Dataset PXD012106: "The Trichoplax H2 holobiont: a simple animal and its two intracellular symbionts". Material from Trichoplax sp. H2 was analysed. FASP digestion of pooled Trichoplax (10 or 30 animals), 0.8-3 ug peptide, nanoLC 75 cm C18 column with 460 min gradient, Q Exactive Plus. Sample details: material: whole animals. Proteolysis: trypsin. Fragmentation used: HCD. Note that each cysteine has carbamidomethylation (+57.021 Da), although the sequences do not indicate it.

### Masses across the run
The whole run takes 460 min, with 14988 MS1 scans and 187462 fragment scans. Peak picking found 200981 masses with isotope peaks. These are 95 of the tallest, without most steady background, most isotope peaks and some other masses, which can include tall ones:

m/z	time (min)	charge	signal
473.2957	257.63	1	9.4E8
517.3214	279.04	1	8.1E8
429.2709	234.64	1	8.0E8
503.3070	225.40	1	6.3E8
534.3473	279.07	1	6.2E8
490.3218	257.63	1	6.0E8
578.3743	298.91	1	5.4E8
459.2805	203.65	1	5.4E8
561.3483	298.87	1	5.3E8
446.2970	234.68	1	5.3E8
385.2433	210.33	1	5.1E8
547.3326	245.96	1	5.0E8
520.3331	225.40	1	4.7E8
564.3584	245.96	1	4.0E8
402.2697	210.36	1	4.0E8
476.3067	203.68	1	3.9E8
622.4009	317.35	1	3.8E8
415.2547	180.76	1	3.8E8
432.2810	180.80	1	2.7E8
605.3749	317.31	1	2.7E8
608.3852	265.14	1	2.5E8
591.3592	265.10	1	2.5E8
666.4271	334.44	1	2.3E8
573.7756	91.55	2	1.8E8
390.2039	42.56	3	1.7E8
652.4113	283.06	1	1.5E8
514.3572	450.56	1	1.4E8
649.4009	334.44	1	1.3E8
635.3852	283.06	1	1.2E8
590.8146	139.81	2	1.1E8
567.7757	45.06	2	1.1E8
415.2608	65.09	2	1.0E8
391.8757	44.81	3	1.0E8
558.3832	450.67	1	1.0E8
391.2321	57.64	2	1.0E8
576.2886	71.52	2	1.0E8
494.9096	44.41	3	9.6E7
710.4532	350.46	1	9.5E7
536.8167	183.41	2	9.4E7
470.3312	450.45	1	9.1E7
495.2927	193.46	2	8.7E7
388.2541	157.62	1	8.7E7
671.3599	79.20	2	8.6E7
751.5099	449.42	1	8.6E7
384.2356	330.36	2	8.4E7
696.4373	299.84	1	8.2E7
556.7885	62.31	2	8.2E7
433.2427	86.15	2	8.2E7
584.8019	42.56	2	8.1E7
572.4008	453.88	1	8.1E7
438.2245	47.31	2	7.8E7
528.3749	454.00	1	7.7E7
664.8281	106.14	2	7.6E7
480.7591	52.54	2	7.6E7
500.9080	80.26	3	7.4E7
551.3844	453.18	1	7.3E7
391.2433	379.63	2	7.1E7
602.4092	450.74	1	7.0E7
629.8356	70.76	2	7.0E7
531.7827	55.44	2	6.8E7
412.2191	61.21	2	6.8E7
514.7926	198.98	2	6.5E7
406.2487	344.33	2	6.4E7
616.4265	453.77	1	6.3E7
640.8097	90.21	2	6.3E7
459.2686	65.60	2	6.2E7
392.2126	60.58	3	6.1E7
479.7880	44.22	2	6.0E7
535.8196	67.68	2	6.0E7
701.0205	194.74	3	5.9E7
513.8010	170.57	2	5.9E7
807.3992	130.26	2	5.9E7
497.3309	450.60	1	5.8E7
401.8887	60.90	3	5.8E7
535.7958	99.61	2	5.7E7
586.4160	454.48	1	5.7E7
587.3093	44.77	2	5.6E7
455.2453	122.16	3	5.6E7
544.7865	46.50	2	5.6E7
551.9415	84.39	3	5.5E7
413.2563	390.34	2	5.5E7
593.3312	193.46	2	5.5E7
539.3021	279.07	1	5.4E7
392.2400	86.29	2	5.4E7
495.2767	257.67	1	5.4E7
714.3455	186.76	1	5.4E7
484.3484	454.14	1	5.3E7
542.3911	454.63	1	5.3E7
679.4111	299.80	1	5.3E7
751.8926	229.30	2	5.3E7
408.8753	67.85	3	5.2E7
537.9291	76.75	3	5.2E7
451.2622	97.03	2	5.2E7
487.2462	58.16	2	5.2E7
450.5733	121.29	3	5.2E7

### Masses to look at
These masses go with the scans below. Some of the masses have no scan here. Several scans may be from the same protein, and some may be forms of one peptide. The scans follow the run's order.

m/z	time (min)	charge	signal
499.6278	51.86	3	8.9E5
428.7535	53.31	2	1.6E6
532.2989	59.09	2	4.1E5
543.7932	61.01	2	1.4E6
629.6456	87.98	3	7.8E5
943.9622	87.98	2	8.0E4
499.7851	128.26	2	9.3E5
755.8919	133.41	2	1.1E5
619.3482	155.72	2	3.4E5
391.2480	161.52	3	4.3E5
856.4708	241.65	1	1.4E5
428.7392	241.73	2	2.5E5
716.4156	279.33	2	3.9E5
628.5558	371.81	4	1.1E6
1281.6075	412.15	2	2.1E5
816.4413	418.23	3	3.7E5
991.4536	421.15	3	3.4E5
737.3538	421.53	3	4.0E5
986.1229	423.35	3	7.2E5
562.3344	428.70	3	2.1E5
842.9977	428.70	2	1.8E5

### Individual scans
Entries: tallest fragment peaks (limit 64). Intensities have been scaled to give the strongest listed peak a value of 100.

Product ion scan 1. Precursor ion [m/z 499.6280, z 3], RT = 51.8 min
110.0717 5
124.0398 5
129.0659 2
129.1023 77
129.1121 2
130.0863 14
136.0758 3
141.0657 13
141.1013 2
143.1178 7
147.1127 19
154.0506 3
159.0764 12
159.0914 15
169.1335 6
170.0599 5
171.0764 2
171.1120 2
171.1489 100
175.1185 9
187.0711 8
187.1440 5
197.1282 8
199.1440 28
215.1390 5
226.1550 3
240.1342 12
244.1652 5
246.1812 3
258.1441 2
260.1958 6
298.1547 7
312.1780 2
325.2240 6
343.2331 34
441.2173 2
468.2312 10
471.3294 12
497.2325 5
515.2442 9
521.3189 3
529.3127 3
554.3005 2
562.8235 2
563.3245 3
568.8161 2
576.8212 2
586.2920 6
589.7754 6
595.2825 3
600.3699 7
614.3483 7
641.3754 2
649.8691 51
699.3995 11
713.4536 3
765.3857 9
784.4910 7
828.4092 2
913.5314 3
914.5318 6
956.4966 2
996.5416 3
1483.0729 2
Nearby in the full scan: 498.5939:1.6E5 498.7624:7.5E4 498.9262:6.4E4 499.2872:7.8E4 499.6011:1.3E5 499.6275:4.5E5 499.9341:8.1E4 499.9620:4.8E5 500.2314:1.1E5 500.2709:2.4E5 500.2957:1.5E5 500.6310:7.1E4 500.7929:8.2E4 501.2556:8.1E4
Annotated peaks: 171.1489 is a2; 129.1023 is y1-H2O; 649.8691 is y12++; 343.2331 is y3; 199.1440 is b2; 147.1127 is y1; 130.0863 is y1-NH3; 240.1342 is int. EK-H2O; 159.0764 is int. GE-CO; 471.3294 is y4; 699.3995 is y13++; 197.1282 is int. PV; 187.0711 is int. GE; 600.3699 is y5; 784.4910 is y7; 614.3483 is y11++; 143.1178 is int. VA-CO; 169.1335 is int. PV-CO; 325.2240 is y3-H2O; 226.1550 is int. KP; 913.5314 is y8; 713.4536 is y6; 246.1812 is y2; 521.3189 is y9++; 258.1441 is int. EK; 568.8161 is b11-H2O++; 129.0659 is int. AG; 171.1120 is int. VA
Putative peptide: VVAGEKEAIEKPVK 99%
From: Protein dpy-30 homolog (TRIADDRAFT_57103, B3S0M5, Trichoplax adhaerens)

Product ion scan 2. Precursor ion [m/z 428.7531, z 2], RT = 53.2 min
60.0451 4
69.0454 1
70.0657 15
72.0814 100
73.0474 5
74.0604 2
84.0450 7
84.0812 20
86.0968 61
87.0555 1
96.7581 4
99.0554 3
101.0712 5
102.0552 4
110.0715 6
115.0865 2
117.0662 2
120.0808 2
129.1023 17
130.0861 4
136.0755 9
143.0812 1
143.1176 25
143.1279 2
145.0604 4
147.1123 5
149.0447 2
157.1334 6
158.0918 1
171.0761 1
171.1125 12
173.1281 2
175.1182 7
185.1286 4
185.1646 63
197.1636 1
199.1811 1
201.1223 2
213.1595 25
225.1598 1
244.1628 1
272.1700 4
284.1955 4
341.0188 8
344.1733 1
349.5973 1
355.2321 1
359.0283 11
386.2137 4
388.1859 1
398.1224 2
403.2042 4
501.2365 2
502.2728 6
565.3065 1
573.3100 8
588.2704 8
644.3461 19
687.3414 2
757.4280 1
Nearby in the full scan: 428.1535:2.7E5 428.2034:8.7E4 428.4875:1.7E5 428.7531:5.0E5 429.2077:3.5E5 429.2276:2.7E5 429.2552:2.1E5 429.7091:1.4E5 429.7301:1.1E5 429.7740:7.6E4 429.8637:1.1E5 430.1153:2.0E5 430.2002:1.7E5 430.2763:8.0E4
Annotated peaks: 72.0814 is Imm-V; 185.1646 is a2; 86.0968 is Imm-L/I; 213.1595 is b2; 143.1176 is int. AV-CO; 644.3461 is y6; 171.1125 is int. AV; 573.3100 is y5; 175.1182 is y1; 502.2728 is y4; 157.1334 is int. LA-CO; 284.1955 is b3; 185.1286 is int. LA; 403.2042 is y3; 115.0865 is int. AA-CO; 87.0555 is Imm-N; 143.0812 is int. AA; 757.4280 is y7; 158.0918 is y1-NH3; 355.2321 is b4
Putative peptide: VLAAVNNR 99%
From: hydroxyacylglutathione hydrolase (TRIADDRAFT_20939, B3RPZ7, Trichoplax adhaerens)

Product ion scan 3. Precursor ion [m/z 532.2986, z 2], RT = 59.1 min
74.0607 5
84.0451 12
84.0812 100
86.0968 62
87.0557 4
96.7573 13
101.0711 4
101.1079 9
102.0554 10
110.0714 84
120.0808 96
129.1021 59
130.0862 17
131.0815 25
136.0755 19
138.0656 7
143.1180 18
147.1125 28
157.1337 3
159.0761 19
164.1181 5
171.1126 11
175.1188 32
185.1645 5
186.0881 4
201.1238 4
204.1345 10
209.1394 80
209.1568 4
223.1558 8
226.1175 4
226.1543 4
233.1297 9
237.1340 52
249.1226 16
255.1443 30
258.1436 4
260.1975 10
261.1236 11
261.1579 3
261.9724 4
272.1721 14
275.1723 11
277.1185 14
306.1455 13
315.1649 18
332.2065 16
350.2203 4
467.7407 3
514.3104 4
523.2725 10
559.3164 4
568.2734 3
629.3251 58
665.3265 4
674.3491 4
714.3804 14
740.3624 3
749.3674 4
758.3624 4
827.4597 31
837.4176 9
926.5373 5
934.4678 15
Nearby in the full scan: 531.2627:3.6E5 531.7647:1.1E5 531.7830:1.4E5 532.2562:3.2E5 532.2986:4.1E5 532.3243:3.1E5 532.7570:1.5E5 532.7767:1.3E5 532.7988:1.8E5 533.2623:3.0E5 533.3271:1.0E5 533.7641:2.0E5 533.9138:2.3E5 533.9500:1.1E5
Annotated peaks: 84.0812 is Imm-K-NH3; 110.0714 is Imm-H; 209.1394 is a2; 86.0968 is Imm-L/I; 129.1021 is y1-H2O; 237.1340 is b2; 827.4597 is y8; 147.1125 is y1; 130.0862 is y1-NH3; 332.2065 is b3-H2O; 714.3804 is y7; 84.0451 is Imm-E-H2O; 260.1975 is y2; 102.0554 is Imm-E; 101.1079 is Imm-K; 926.5373 is y9; 87.0557 is Imm-N; 350.2203 is b3
Putative peptide: HVIGPNGELK 99%
From: Multidrug resistance-associated protein 1 (TRIADDRAFT_51152, B3SCI9, Trichoplax adhaerens)

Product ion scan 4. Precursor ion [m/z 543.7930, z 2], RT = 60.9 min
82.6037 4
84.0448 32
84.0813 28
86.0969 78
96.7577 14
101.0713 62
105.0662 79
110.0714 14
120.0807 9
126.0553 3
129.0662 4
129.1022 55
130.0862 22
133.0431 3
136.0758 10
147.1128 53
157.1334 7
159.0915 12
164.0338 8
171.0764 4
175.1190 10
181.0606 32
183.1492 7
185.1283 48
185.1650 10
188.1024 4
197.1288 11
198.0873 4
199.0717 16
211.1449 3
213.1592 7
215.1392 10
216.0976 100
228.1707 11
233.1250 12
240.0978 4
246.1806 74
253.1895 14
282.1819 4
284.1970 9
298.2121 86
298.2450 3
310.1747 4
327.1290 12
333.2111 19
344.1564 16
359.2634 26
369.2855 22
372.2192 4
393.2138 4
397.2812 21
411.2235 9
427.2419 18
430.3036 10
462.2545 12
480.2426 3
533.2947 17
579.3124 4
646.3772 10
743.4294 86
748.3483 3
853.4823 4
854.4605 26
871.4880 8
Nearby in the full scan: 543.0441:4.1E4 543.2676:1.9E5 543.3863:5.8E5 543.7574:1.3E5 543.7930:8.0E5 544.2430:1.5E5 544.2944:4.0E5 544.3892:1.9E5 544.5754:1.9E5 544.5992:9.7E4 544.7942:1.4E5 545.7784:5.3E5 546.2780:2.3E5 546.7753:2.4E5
Annotated peaks: 216.0976 is b2; 743.4294 is y7; 86.0969 is Imm-L/I; 246.1806 is y2; 101.0713 is Imm-Q; 129.1022 is y1-H2O; 147.1128 is y1; 185.1283 is int. LA; 84.0448 is Imm-E-H2O; 84.0813 is Imm-K-NH3; 854.4605 is y8-NH3; 130.0862 is y1-NH3; 333.2111 is y3; 427.2419 is y8-H2O++; 533.2947 is y5; 344.1564 is b3; 199.0717 is b2-NH3; 327.1290 is b3-NH3; 462.2545 is y4; 228.1707 is y2-H2O; 646.3772 is y6; 411.2235 is int. PLAE; 871.4880 is y8; 157.1334 is int. LA-CO; 183.1492 is int. PL-CO; 188.1024 is a2; 198.0873 is b2-H2O; 372.2192 is y7++; 853.4823 is y8-H2O; 282.1819 is int. PLA; 211.1449 is int. PL
Putative peptide: SQQPLAESVK 99%
From: CTP synthase (TRIADDRAFT_50347, B3RX49, Trichoplax adhaerens)

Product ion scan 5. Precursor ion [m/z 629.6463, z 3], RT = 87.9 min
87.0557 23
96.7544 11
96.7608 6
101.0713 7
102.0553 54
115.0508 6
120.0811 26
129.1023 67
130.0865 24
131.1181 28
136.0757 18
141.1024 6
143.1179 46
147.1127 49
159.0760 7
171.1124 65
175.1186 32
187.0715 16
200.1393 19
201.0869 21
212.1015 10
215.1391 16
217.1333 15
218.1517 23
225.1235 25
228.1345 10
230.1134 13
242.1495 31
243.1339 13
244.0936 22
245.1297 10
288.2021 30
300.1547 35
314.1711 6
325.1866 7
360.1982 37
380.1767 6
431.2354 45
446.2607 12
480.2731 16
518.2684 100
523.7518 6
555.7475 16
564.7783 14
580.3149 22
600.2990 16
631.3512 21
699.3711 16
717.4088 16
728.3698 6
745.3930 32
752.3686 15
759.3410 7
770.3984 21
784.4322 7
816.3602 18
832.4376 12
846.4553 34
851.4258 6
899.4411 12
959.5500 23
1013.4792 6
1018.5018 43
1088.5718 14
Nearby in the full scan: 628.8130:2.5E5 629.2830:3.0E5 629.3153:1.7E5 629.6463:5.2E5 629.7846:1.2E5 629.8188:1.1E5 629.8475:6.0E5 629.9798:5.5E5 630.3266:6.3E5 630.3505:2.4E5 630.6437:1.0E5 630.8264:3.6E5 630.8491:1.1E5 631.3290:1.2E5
Annotated peaks: 518.2684 is y5; 102.0553 is Imm-E; 431.2354 is y4; 360.1982 is y3; 300.1547 is int. EVA; 175.1186 is y1; 745.3930 is y7; 87.0557 is Imm-N; 244.0936 is int. EGG; 770.3984 is b7; 631.3512 is y6; 699.3711 is b6; 600.2990 is b5; 899.4411 is b8; 101.0713 is Imm-Q; 1013.4792 is b10; 728.3698 is y7-NH3
Putative peptide: KLDNEVAEGGENLSAGQR 99%
From: Multidrug resistance-associated protein 1 (TRIADDRAFT_51152, B3SCI9, Trichoplax adhaerens)

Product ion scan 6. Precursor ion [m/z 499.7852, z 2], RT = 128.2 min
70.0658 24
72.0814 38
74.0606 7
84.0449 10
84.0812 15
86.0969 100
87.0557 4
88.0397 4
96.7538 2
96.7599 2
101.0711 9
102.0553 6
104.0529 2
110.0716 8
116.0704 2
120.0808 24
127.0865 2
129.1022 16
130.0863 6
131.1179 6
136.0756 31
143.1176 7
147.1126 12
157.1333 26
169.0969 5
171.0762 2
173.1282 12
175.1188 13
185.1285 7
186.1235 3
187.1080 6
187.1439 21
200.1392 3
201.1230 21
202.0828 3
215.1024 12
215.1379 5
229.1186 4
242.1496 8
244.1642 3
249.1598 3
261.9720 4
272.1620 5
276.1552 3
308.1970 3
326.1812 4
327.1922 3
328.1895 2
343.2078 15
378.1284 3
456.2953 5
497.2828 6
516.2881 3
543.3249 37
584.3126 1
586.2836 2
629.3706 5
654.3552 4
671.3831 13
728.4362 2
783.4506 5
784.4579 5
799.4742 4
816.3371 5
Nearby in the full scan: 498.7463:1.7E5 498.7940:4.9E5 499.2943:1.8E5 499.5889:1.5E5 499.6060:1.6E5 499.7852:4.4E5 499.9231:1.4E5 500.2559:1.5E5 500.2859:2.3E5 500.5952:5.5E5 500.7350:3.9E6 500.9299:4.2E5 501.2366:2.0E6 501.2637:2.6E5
Annotated peaks: 86.0969 is Imm-L/I; 72.0814 is Imm-V; 543.3249 is y5; 70.0658 is Imm-P; 201.1230 is int. SL; 343.2078 is y3; 671.3831 is y6; 175.1188 is y1; 173.1282 is int. SL-CO; 215.1024 is b2; 84.0449 is Imm-Q-NH3; 101.0711 is Imm-Q; 242.1496 is int. LQ; 187.1080 is a2; 456.2953 is y4; 784.4579 is y7; 272.1620 is y5++; 169.0969 is int. PA; 654.3552 is y6-NH3; 326.1812 is y3-NH3; 88.0397 is Imm-D; 229.1186 is int. DL; 327.1922 is y6-H2O++; 328.1895 is b3
Putative peptide: VDLQSLPAR 99%
From: Protein dpy-30 homolog (TRIADDRAFT_57103, B3S0M5, Trichoplax adhaerens)

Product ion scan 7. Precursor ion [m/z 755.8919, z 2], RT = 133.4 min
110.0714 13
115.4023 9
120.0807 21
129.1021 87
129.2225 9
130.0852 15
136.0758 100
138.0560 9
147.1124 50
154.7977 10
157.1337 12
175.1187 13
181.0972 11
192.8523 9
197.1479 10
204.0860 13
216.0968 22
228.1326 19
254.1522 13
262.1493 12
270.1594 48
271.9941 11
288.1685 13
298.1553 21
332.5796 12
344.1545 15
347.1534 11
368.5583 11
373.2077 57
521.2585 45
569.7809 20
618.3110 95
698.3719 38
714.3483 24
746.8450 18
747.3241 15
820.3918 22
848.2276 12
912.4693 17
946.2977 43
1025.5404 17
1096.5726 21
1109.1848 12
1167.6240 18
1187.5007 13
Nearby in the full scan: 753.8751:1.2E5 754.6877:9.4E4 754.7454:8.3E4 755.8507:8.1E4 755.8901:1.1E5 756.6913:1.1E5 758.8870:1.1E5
Annotated peaks: 129.1021 is y1-H2O; 373.2077 is y3; 147.1124 is y1; 698.3719 is b7; 216.0968 is b2; 1096.5726 is y10; 1167.6240 is y11; 1025.5404 is y9; 912.4693 is y8; 344.1545 is b3; 130.0852 is y1-NH3
Putative peptide: TNQAAIVDPVEPEK 99%
From: hydroxyacylglutathione hydrolase (TRIADDRAFT_20939, B3RPZ7, Trichoplax adhaerens)

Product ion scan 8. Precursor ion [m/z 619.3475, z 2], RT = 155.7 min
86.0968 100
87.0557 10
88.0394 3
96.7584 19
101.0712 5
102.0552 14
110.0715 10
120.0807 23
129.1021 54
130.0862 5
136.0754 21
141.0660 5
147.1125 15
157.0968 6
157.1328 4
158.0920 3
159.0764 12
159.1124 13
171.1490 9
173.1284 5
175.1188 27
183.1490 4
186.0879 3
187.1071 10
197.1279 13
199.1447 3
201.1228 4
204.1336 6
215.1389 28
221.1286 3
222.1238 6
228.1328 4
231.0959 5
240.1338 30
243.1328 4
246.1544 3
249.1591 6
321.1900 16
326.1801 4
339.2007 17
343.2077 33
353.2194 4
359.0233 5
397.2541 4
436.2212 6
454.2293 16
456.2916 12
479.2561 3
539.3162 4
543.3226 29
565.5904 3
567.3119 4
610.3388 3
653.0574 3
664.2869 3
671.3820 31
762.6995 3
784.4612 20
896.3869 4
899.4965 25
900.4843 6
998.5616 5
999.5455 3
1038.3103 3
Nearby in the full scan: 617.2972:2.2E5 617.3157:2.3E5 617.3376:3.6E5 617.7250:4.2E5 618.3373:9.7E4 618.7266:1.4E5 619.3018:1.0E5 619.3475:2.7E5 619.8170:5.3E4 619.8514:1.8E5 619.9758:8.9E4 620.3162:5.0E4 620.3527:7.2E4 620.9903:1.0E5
Against scan 6, this peptide measures about 239.12 Da heavier. The peaks in common include that scan's y1, y3, y4, y5, y6 and y7. Moved by the same mass: scan 6's b2 to 454.2293 (b4 here), b3 to 567.3119 (b5 here).
Annotated peaks: 86.0968 is Imm-L/I; 343.2077 is y3; 671.3820 is y6; 240.1338 is b2; 543.3226 is y5; 175.1188 is y1; 899.4965 is y8; 784.4612 is y7; 339.2007 is b3; 321.1900 is b3-H2O; 454.2293 is b4; 456.2916 is y4; 222.1238 is b2-H2O; 436.2212 is b4-H2O; 101.0712 is Imm-Q; 173.1284 is int. SL-CO; 998.5616 is y9; 326.1801 is y3-NH3; 567.3119 is b5; 201.1228 is int. SL; 539.3162 is a5; 158.0920 is y1-NH3; 246.1544 is y2; 88.0394 is Imm-D; 610.3388 is parent-H2O++
Putative peptide: [Gln->pyro-Glu]-QKVDLQSLPAR 99%
From: Protein dpy-30 homolog (TRIADDRAFT_57103, B3S0M5, Trichoplax adhaerens)

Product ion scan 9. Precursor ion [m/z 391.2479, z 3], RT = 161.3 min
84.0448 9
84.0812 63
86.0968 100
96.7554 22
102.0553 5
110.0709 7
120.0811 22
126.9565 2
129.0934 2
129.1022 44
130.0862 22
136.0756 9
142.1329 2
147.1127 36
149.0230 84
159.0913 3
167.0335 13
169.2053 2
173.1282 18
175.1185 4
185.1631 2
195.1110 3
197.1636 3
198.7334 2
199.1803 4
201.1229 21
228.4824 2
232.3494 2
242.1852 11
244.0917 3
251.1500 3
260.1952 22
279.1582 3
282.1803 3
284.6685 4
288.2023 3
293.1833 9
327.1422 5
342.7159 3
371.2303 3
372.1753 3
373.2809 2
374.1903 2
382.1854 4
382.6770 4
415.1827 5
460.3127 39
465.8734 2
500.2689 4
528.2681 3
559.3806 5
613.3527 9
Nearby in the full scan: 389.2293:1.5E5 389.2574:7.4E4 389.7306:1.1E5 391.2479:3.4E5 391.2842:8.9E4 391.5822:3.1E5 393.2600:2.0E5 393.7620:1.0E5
Annotated peaks: 86.0968 is Imm-L/I; 84.0812 is Imm-K-NH3; 129.1022 is y1-H2O; 460.3127 is y4; 147.1127 is y1; 260.1952 is y2; 130.0862 is y1-NH3; 242.1852 is b2; 613.3527 is b5; 84.0448 is Imm-E-H2O; 102.0553 is Imm-E; 559.3806 is y5; 500.2689 is b4; 371.2303 is b3; 372.1753 is int. EEL; 373.2809 is y3
Putative peptide: LKEELVSLIK 99%
From: Ubiquitin-fold modifier-conjugating enzyme 1 (TRIADDRAFT_35934, B3RTL9, Trichoplax adhaerens)

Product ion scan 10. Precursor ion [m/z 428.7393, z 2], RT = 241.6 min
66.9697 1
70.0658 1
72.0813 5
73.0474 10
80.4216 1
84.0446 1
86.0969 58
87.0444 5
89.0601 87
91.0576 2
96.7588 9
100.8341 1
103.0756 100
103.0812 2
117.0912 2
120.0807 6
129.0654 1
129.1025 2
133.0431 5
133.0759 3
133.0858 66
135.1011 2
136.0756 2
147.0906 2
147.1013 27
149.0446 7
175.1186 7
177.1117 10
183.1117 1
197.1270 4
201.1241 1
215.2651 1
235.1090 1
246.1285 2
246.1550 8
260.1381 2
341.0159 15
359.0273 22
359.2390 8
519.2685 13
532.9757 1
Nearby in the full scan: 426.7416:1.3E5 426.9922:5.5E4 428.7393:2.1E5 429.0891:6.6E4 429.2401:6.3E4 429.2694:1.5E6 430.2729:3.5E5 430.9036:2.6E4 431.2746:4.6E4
Annotated peaks: 86.0969 is Imm-L/I; 519.2685 is y4; 246.1550 is y2; 359.2390 is y3; 175.1186 is y1; 133.0431 is Imm-C(cam); 197.1270 is a2; 260.1381 is y4++; 84.0446 is a1
Putative peptide: [Gln->pyro-Glu]-QLICLAR 95%
From: Multidrug resistance-associated protein 1 (TRIADDRAFT_51152, B3SCI9, Trichoplax adhaerens)

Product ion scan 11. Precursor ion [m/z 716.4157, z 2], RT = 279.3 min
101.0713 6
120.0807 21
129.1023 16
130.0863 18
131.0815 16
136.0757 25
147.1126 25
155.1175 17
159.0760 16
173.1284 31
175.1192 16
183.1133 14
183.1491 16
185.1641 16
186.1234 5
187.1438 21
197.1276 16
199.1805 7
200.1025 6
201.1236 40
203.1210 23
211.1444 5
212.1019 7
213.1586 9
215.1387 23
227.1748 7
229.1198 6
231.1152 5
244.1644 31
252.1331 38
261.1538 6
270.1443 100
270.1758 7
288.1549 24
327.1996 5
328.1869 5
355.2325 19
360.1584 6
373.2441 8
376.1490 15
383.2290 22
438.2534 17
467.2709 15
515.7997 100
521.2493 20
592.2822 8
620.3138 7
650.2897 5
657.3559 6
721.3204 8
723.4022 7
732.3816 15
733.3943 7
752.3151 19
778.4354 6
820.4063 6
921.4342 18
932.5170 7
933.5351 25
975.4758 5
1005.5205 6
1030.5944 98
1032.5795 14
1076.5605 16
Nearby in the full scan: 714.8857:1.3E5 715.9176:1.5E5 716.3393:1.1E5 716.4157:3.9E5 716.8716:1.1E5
Annotated peaks: none made
Putative peptide: unidentified

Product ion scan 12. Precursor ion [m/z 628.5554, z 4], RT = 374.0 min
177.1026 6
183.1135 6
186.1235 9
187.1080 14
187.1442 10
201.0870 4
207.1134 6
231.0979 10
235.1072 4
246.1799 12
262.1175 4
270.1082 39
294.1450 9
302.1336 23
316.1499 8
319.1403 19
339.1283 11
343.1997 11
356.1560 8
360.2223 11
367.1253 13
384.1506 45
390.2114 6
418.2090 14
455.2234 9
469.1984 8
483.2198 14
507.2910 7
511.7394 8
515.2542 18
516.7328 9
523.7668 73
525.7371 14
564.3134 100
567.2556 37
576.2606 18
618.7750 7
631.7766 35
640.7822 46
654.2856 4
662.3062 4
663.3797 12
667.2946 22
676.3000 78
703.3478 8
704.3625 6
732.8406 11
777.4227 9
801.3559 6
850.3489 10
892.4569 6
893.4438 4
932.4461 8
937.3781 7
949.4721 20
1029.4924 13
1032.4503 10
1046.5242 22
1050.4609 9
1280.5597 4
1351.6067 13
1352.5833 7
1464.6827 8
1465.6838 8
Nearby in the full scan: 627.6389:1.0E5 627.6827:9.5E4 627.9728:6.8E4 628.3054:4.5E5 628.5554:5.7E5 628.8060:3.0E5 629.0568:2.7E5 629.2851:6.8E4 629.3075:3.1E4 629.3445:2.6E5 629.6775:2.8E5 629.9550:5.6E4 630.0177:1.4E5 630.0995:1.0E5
Annotated peaks: none made
Putative peptide: none found

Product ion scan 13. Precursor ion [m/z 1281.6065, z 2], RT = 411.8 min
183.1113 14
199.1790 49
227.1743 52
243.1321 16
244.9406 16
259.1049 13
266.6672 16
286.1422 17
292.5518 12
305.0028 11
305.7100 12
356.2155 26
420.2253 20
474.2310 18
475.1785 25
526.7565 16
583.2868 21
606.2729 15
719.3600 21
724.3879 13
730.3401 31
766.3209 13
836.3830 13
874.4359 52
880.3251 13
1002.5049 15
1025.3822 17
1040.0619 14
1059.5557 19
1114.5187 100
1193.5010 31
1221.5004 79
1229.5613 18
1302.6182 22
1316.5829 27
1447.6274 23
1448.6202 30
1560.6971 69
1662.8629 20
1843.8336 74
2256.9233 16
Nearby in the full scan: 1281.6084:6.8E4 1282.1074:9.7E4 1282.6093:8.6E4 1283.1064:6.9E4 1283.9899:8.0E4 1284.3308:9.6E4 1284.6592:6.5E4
Annotated peaks: 1114.5187 is y10; 1843.8336 is y17; 1560.6971 is y14; 227.1743 is b2; 199.1790 is a2; 1448.6202 is y13 isotope; 1316.5829 is y12; 356.2155 is b3; 1447.6274 is y13; 583.2868 is y5; 719.3600 is b6; 420.2253 is y4; 1229.5613 is y11; 243.1321 is int. IE; 606.2729 is y11-H2O++; 1002.5049 is b9
Putative peptide: IIEFDTPSVLMSDPESAFYAMAK 90%
From: Multidrug resistance-associated protein 1 (TRIADDRAFT_51152, B3SCI9, Trichoplax adhaerens)

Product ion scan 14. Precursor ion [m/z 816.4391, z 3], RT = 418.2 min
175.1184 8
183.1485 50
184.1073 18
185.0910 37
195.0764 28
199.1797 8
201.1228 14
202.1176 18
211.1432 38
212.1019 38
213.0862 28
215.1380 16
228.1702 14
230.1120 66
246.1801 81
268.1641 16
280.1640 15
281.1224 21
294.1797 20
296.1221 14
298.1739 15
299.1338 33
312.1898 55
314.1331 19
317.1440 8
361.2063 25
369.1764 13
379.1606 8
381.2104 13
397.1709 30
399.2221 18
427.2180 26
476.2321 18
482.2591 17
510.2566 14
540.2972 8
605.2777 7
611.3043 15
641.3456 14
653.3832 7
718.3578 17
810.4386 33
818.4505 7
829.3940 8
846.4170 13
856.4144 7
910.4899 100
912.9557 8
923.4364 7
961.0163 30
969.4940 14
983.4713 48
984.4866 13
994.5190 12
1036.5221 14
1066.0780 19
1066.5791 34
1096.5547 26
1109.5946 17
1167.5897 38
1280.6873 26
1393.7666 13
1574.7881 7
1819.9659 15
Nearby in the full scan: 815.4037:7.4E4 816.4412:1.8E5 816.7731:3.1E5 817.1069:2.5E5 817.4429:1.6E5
Annotated peaks: 910.4899 is y16++; 246.1801 is y2; 230.1120 is b2; 312.1898 is int. PLT; 183.1485 is int. PL-CO; 983.4713 is y8; 1167.5897 is y10; 212.1019 is b2-H2O; 211.1432 is int. PL; 185.0910 is int. SP; 1066.5791 is y19++ isotope; 299.1338 is b3-H2O; 810.4386 is parent-H2O+++; 397.1709 is b4-NH3; 961.0163 is y17++; 213.0862 is b2-NH3; 427.2180 is int. PSEL; 1096.5547 is y9; 1280.6873 is b12; 361.2063 is y3; 294.1797 is int. PLT-H2O; 314.1331 is int. PSE; 1066.0780 is y19++; 399.2221 is int. TSPL; 476.2321 is y4; 202.1176 is a2; 1109.5946 is y20++; 718.3578 is y6; 215.1380 is int. LT; 611.3043 is b6-NH3; 1819.9659 is y16; 298.1739 is int. SPL; 280.1640 is int. SPL-H2O; 1036.5221 is b10-H2O; 296.1221 is int. PSE-H2O; 228.1702 is y2-H2O; 510.2566 is b5-NH3; 1393.7666 is y12; 846.4170 is y7; 540.2972 is int. PSELL; 829.3940 is y7-NH3; 317.1440 is b3; 605.2777 is y5; 653.3832 is int. PSELLL; 923.4364 is b9-H2O; 818.4505 is y14++
Putative peptide: QTSPLTPSELLLALHQIEDDVK 99%
From: Symplekin (TRIADDRAFT_57101, B3S0M3, Trichoplax adhaerens)

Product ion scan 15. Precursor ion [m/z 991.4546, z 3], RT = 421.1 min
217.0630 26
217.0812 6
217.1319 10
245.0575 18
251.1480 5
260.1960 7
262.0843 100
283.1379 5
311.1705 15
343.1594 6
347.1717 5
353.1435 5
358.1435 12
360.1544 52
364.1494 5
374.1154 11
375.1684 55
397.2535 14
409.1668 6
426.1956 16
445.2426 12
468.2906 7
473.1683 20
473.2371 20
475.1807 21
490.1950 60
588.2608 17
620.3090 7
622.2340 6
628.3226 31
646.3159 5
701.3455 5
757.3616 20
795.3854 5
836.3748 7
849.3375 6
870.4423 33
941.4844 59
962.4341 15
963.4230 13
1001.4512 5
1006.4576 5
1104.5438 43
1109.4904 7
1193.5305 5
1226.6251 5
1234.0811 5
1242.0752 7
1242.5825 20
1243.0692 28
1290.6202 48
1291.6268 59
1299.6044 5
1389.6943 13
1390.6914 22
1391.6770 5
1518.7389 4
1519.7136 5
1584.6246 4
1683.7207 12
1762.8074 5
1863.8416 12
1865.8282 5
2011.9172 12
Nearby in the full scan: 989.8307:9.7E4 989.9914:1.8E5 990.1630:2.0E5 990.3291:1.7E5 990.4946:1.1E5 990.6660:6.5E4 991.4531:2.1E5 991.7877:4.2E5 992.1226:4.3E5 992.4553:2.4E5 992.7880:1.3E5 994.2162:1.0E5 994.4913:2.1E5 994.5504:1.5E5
Annotated peaks: 262.0843 is b2; 490.1950 is b4; 941.4844 is y8; 1291.6268 is y10 isotope; 375.1684 is b3; 360.1544 is int. DPF; 1290.6202 is y10; 1104.5438 is y9; 870.4423 is y7; 628.3226 is y5; 475.1807 is int. DPFD; 473.2371 is int. LDPF; 757.3616 is y6; 473.1683 is b4-NH3; 245.0575 is b2-NH3; 426.1956 is b4-CH4SO; 962.4341 is b8; 311.1705 is b3-CH4SO; 397.2535 is y3; 1389.6943 is y11; 1863.8416 is y15; 358.1435 is b3-NH3; 374.1154 is int. DEE; 260.1960 is y2; 468.2906 is y4; 620.3090 is int. PFDIF; 1109.4904 is b9; 1242.0752 is y20++; 343.1594 is int. NLD; 849.3375 is b7; 217.0812 is int. TD; 1762.8074 is y14; 364.1494 is int. FTD; 347.1717 is a3; 251.1480 is int. HL; 1299.6044 is y21++; 1518.7389 is y12
Putative peptide: M[Oxidation]NLDPFDIFTDEEVWYALECAHLK 99%
From: Multidrug resistance-associated protein 1 (TRIADDRAFT_51152, B3SCI9, Trichoplax adhaerens)

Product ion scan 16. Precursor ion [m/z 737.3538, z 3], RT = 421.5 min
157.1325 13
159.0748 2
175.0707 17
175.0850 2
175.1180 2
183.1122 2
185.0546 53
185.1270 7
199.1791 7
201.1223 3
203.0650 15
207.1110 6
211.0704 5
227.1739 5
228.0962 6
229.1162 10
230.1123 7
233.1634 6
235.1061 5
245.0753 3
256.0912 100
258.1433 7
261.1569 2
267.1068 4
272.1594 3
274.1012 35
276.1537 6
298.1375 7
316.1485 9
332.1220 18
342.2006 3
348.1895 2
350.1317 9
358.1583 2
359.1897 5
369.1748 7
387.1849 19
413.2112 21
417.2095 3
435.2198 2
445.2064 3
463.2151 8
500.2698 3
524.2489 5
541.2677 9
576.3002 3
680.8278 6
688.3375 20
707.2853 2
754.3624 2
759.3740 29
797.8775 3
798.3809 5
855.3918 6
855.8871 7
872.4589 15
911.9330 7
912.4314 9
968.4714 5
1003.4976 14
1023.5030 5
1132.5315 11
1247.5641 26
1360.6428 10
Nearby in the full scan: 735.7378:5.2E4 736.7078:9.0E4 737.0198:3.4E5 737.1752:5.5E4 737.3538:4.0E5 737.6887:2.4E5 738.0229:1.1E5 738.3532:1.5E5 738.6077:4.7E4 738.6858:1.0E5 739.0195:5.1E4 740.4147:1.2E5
Annotated peaks: 256.0912 is b3-H2O; 185.0546 is b2-H2O; 274.1012 is b3; 759.3740 is y6; 1247.5641 is y10; 413.2112 is y3; 688.3375 is y5; 387.1849 is b4; 332.1220 is int. DSF-H2O; 175.0707 is a2; 872.4589 is y7; 203.0650 is b2; 1003.4976 is y8; 157.1325 is int. AL-CO; 1132.5315 is y9; 1360.6428 is y11; 229.1162 is int. LD; 350.1317 is int. DSF; 912.4314 is y15++ isotope; 316.1485 is int. LDS; 541.2677 is y4; 463.2151 is int. LDSF; 855.8871 is y14++ isotope; 185.1270 is int. AL; 199.1791 is int. LL-CO; 298.1375 is int. LDS-H2O; 258.1433 is y2-H2O; 369.1748 is b4-H2O; 911.9330 is y15++; 207.1110 is y3++; 276.1537 is y2; 680.8278 is y11++; 233.1634 is int. FL-CO; 855.3918 is y14++; 235.1061 is int. SF; 798.3809 is y13++ isotope; 359.1897 is a4; 968.4714 is y16++; 227.1739 is int. LL; 267.1068 is int. HE; 500.2698 is b5; 201.1223 is int. LD-CO; 342.2006 is int. LLD; 797.8775 is y13++; 272.1594 is int. SAL; 245.0753 is int. DE; 445.2064 is int. EMLA; 261.1569 is int. FL; 754.3624 is y12++; 358.1583 is int. LDE; 348.1895 is int. SFL; 159.0748 is int. SA
Putative peptide: DSALLDSFLDEMLAFQHEK via the M+1 peak 99%
From: Symplekin (TRIADDRAFT_57101, B3S0M3, Trichoplax adhaerens)

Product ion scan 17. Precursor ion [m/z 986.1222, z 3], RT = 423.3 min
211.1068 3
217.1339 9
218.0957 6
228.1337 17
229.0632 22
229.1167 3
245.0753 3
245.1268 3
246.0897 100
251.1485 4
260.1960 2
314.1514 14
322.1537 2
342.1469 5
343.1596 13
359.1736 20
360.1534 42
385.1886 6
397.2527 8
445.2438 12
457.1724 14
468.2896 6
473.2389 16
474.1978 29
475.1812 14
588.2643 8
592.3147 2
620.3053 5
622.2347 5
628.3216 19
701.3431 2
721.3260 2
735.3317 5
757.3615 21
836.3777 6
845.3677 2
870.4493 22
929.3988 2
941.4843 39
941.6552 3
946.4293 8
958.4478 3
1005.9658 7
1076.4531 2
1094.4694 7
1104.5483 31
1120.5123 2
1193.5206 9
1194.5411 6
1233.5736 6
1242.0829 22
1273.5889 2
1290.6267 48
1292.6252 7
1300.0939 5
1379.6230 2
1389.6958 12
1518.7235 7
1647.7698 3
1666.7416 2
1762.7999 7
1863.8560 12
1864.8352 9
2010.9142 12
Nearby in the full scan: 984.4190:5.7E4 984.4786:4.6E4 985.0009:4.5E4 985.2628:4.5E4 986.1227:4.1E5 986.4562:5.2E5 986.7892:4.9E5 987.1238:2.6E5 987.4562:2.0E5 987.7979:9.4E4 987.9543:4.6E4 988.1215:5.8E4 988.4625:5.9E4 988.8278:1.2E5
Compared with scan 15, this peptide measures about 16.00 Da lighter. Recurring here: that scan's y8, y9, y10, y11, y12, y14, y15 and y20++. Moved by the same mass: that scan's b2 to 246.0897, b3 to 359.1736, b4 to 474.1978, b8 to 946.4293.
Annotated peaks: 246.0897 is b2; 1290.6267 is y10; 360.1534 is int. DPF; 941.4843 is y8; 1104.5483 is y9; 474.1978 is b4; 1242.0829 is y20++; 870.4493 is y7; 229.0632 is b2-NH3; 757.3615 is y6; 359.1736 is b3; 628.3216 is y5; 228.1337 is int. NL; 473.2389 is int. LDPF; 475.1812 is int. DPFD; 457.1724 is b4-NH3; 343.1596 is int. NLD; 1863.8560 is y15; 1389.6958 is y11; 2010.9142 is y16; 217.1339 is int. PF-CO; 397.2527 is y3; 946.4293 is b8; 1762.7999 is y14; 1518.7235 is y12; 1005.9658 is y16++; 1233.5736 is y20-NH3++; 468.2896 is y4; 218.0957 is a2; 1194.5411 is b10; 620.3053 is int. PFDIF; 342.1469 is b3-NH3; 251.1485 is int. HL; 229.1167 is int. LD; 245.1268 is int. PF; 245.0753 is int. DE; 1647.7698 is y13; 1273.5889 is y10-NH3; 1666.7416 is b14; 260.1960 is y2; 929.3988 is b8-NH3
Putative peptide: MNLDPFDIFTDEEVWYALECAHLK 99%
From: Multidrug resistance-associated protein 1 (TRIADDRAFT_51152, B3SCI9, Trichoplax adhaerens)

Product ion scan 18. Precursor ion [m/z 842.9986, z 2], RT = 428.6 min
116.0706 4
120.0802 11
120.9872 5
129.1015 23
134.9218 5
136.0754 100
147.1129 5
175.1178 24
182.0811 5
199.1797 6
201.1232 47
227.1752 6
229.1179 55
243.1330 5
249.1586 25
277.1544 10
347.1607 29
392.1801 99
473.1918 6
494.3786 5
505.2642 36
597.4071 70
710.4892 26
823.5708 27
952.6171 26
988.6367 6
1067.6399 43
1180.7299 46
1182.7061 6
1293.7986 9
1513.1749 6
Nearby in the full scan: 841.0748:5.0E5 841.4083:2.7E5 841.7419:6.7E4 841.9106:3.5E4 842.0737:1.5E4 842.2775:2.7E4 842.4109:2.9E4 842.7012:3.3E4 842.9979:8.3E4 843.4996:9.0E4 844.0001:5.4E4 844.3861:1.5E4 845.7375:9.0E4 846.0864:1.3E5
Annotated peaks: 136.0754 is Imm-Y; 392.1801 is b3; 597.4071 is y5; 229.1179 is b2; 201.1232 is a2; 1180.7299 is y10; 1067.6399 is y9; 505.2642 is b4; 823.5708 is y7; 710.4892 is y6; 952.6171 is y8; 249.1586 is int. IY-CO; 175.1178 is y1; 277.1544 is int. IY; 1293.7986 is y11; 227.1752 is int. II; 199.1797 is int. II-CO; 243.1330 is int. EI
Putative peptide: DIYIIDEILPVIIR 99%
From: Multidrug resistance-associated protein 1 (TRIADDRAFT_51152, B3SCI9, Trichoplax adhaerens)

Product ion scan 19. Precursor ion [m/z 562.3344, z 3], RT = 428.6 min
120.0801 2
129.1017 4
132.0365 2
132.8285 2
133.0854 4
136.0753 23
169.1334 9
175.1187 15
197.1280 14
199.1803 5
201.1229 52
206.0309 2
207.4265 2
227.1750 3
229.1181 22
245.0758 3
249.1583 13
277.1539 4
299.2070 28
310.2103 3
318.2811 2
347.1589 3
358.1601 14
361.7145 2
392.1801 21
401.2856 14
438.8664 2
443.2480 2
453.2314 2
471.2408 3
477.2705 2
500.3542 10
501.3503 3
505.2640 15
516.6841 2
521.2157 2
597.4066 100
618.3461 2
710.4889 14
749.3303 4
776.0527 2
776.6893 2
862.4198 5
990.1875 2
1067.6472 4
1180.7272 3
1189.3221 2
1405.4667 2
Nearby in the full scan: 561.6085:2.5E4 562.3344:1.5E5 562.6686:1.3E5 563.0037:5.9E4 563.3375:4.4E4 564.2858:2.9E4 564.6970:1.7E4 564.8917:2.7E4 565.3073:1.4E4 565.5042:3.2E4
Same neutral mass as scan 18, at another charge and at about the same time. Recurring here: scan 18's b2, b3, b4, y1, y5, y6, y9 and y10.
Annotated peaks: 597.4066 is y5; 201.1229 is a2; 299.2070 is y5++; 136.0753 is Imm-Y; 229.1181 is b2; 392.1801 is b3; 505.2640 is b4; 175.1187 is y1; 197.1280 is int. PV; 401.2856 is y3; 358.1601 is int. IDE; 710.4889 is y6; 249.1583 is int. IY-CO; 500.3542 is y4; 169.1334 is int. PV-CO; 862.4198 is b7; 199.1803 is int. II-CO; 277.1539 is int. IY; 1067.6472 is y9; 310.2103 is int. LPV; 471.2408 is int. IIDE; 245.0758 is int. DE; 227.1750 is int. II; 1180.7272 is y10; 618.3461 is b5; 477.2705 is a4
Putative peptide: DIYIIDEILPVIIR 99%
From: Multidrug resistance-associated protein 1 (TRIADDRAFT_51152, B3SCI9, Trichoplax adhaerens)

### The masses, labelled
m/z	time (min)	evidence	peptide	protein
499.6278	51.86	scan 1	VVAGEKEAIEKPVK	Protein dpy-30 homolog (B3S0M5)
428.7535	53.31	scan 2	VLAAVNNR	hydroxyacylglutathione hydrolase (B3RPZ7)
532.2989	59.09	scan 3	HVIGPNGELK	Multidrug resistance-associated protein 1 (B3SCI9)
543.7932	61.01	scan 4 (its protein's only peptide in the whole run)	SQQPLAESVK	CTP synthase (B3RX49) (rests on one peptide)
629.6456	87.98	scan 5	KLDNEVAEGGENLSAGQR	Multidrug resistance-associated protein 1 (B3SCI9)
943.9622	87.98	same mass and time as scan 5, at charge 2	KLDNEVAEGGENLSAGQR	Multidrug resistance-associated protein 1 (B3SCI9)
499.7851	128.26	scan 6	VDLQSLPAR	Protein dpy-30 homolog (B3S0M5)
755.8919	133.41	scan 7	TNQAAIVDPVEPEK	hydroxyacylglutathione hydrolase (B3RPZ7)
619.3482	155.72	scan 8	[Gln->pyro-Glu]-QKVDLQSLPAR	Protein dpy-30 homolog (B3S0M5)
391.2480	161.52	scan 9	LKEELVSLIK	TRIADDRAFT_35934
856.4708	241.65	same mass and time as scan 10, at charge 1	[Gln->pyro-Glu]-QLICLAR	Multidrug resistance-associated protein 1 (B3SCI9)
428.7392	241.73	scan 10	[Gln->pyro-Glu]-QLICLAR	Multidrug resistance-associated protein 1 (B3SCI9)
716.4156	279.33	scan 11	no label	-
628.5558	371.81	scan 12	no label	-
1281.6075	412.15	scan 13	IIEFDTPSVLMSDPESAFYAMAK	Multidrug resistance-associated protein 1 (B3SCI9)
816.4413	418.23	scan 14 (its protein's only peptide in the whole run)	QTSPLTPSELLLALHQIEDDVK	Symplekin (B3S0M3) (rests on one peptide)
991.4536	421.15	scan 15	M[Oxidation]NLDPFDIFTDEEVWYALECAHLK	Multidrug resistance-associated protein 1 (B3SCI9)
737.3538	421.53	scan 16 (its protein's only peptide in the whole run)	DSALLDSFLDEMLAFQHEK via the M+1 peak	Symplekin (B3S0M3) (rests on one peptide)
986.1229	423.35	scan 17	MNLDPFDIFTDEEVWYALECAHLK	Multidrug resistance-associated protein 1 (B3SCI9)
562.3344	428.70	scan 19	DIYIIDEILPVIIR	Multidrug resistance-associated protein 1 (B3SCI9)
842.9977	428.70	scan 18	DIYIIDEILPVIIR	Multidrug resistance-associated protein 1 (B3SCI9)

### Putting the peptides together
- Scans 1, 6 and 8: 3 peptides of Protein dpy-30 homolog (TRIADDRAFT_57103, B3S0M5, Trichoplax adhaerens). These scans cover residues 37-61 of its 106 residues.
- Scans 2 and 7: 2 peptides of hydroxyacylglutathione hydrolase (TRIADDRAFT_20939, B3RPZ7, Trichoplax adhaerens). These scans cover residues 22-43 of its 260 residues.
- Scans 3, 5, 10, 13, 15, 17, 18 and 19: 6 peptides of Multidrug resistance-associated protein 1 (TRIADDRAFT_51152, B3SCI9, Trichoplax adhaerens). These scans cover residues 589-598, 851-864, 1158-1181, 1190-1214 and 1277-1299 of its 1304 residues.
- Scans 14 and 16: 2 peptides of Symplekin (TRIADDRAFT_57101, B3S0M3, Trichoplax adhaerens). These scans cover residues 64-82 and 865-886 of its 997 residues.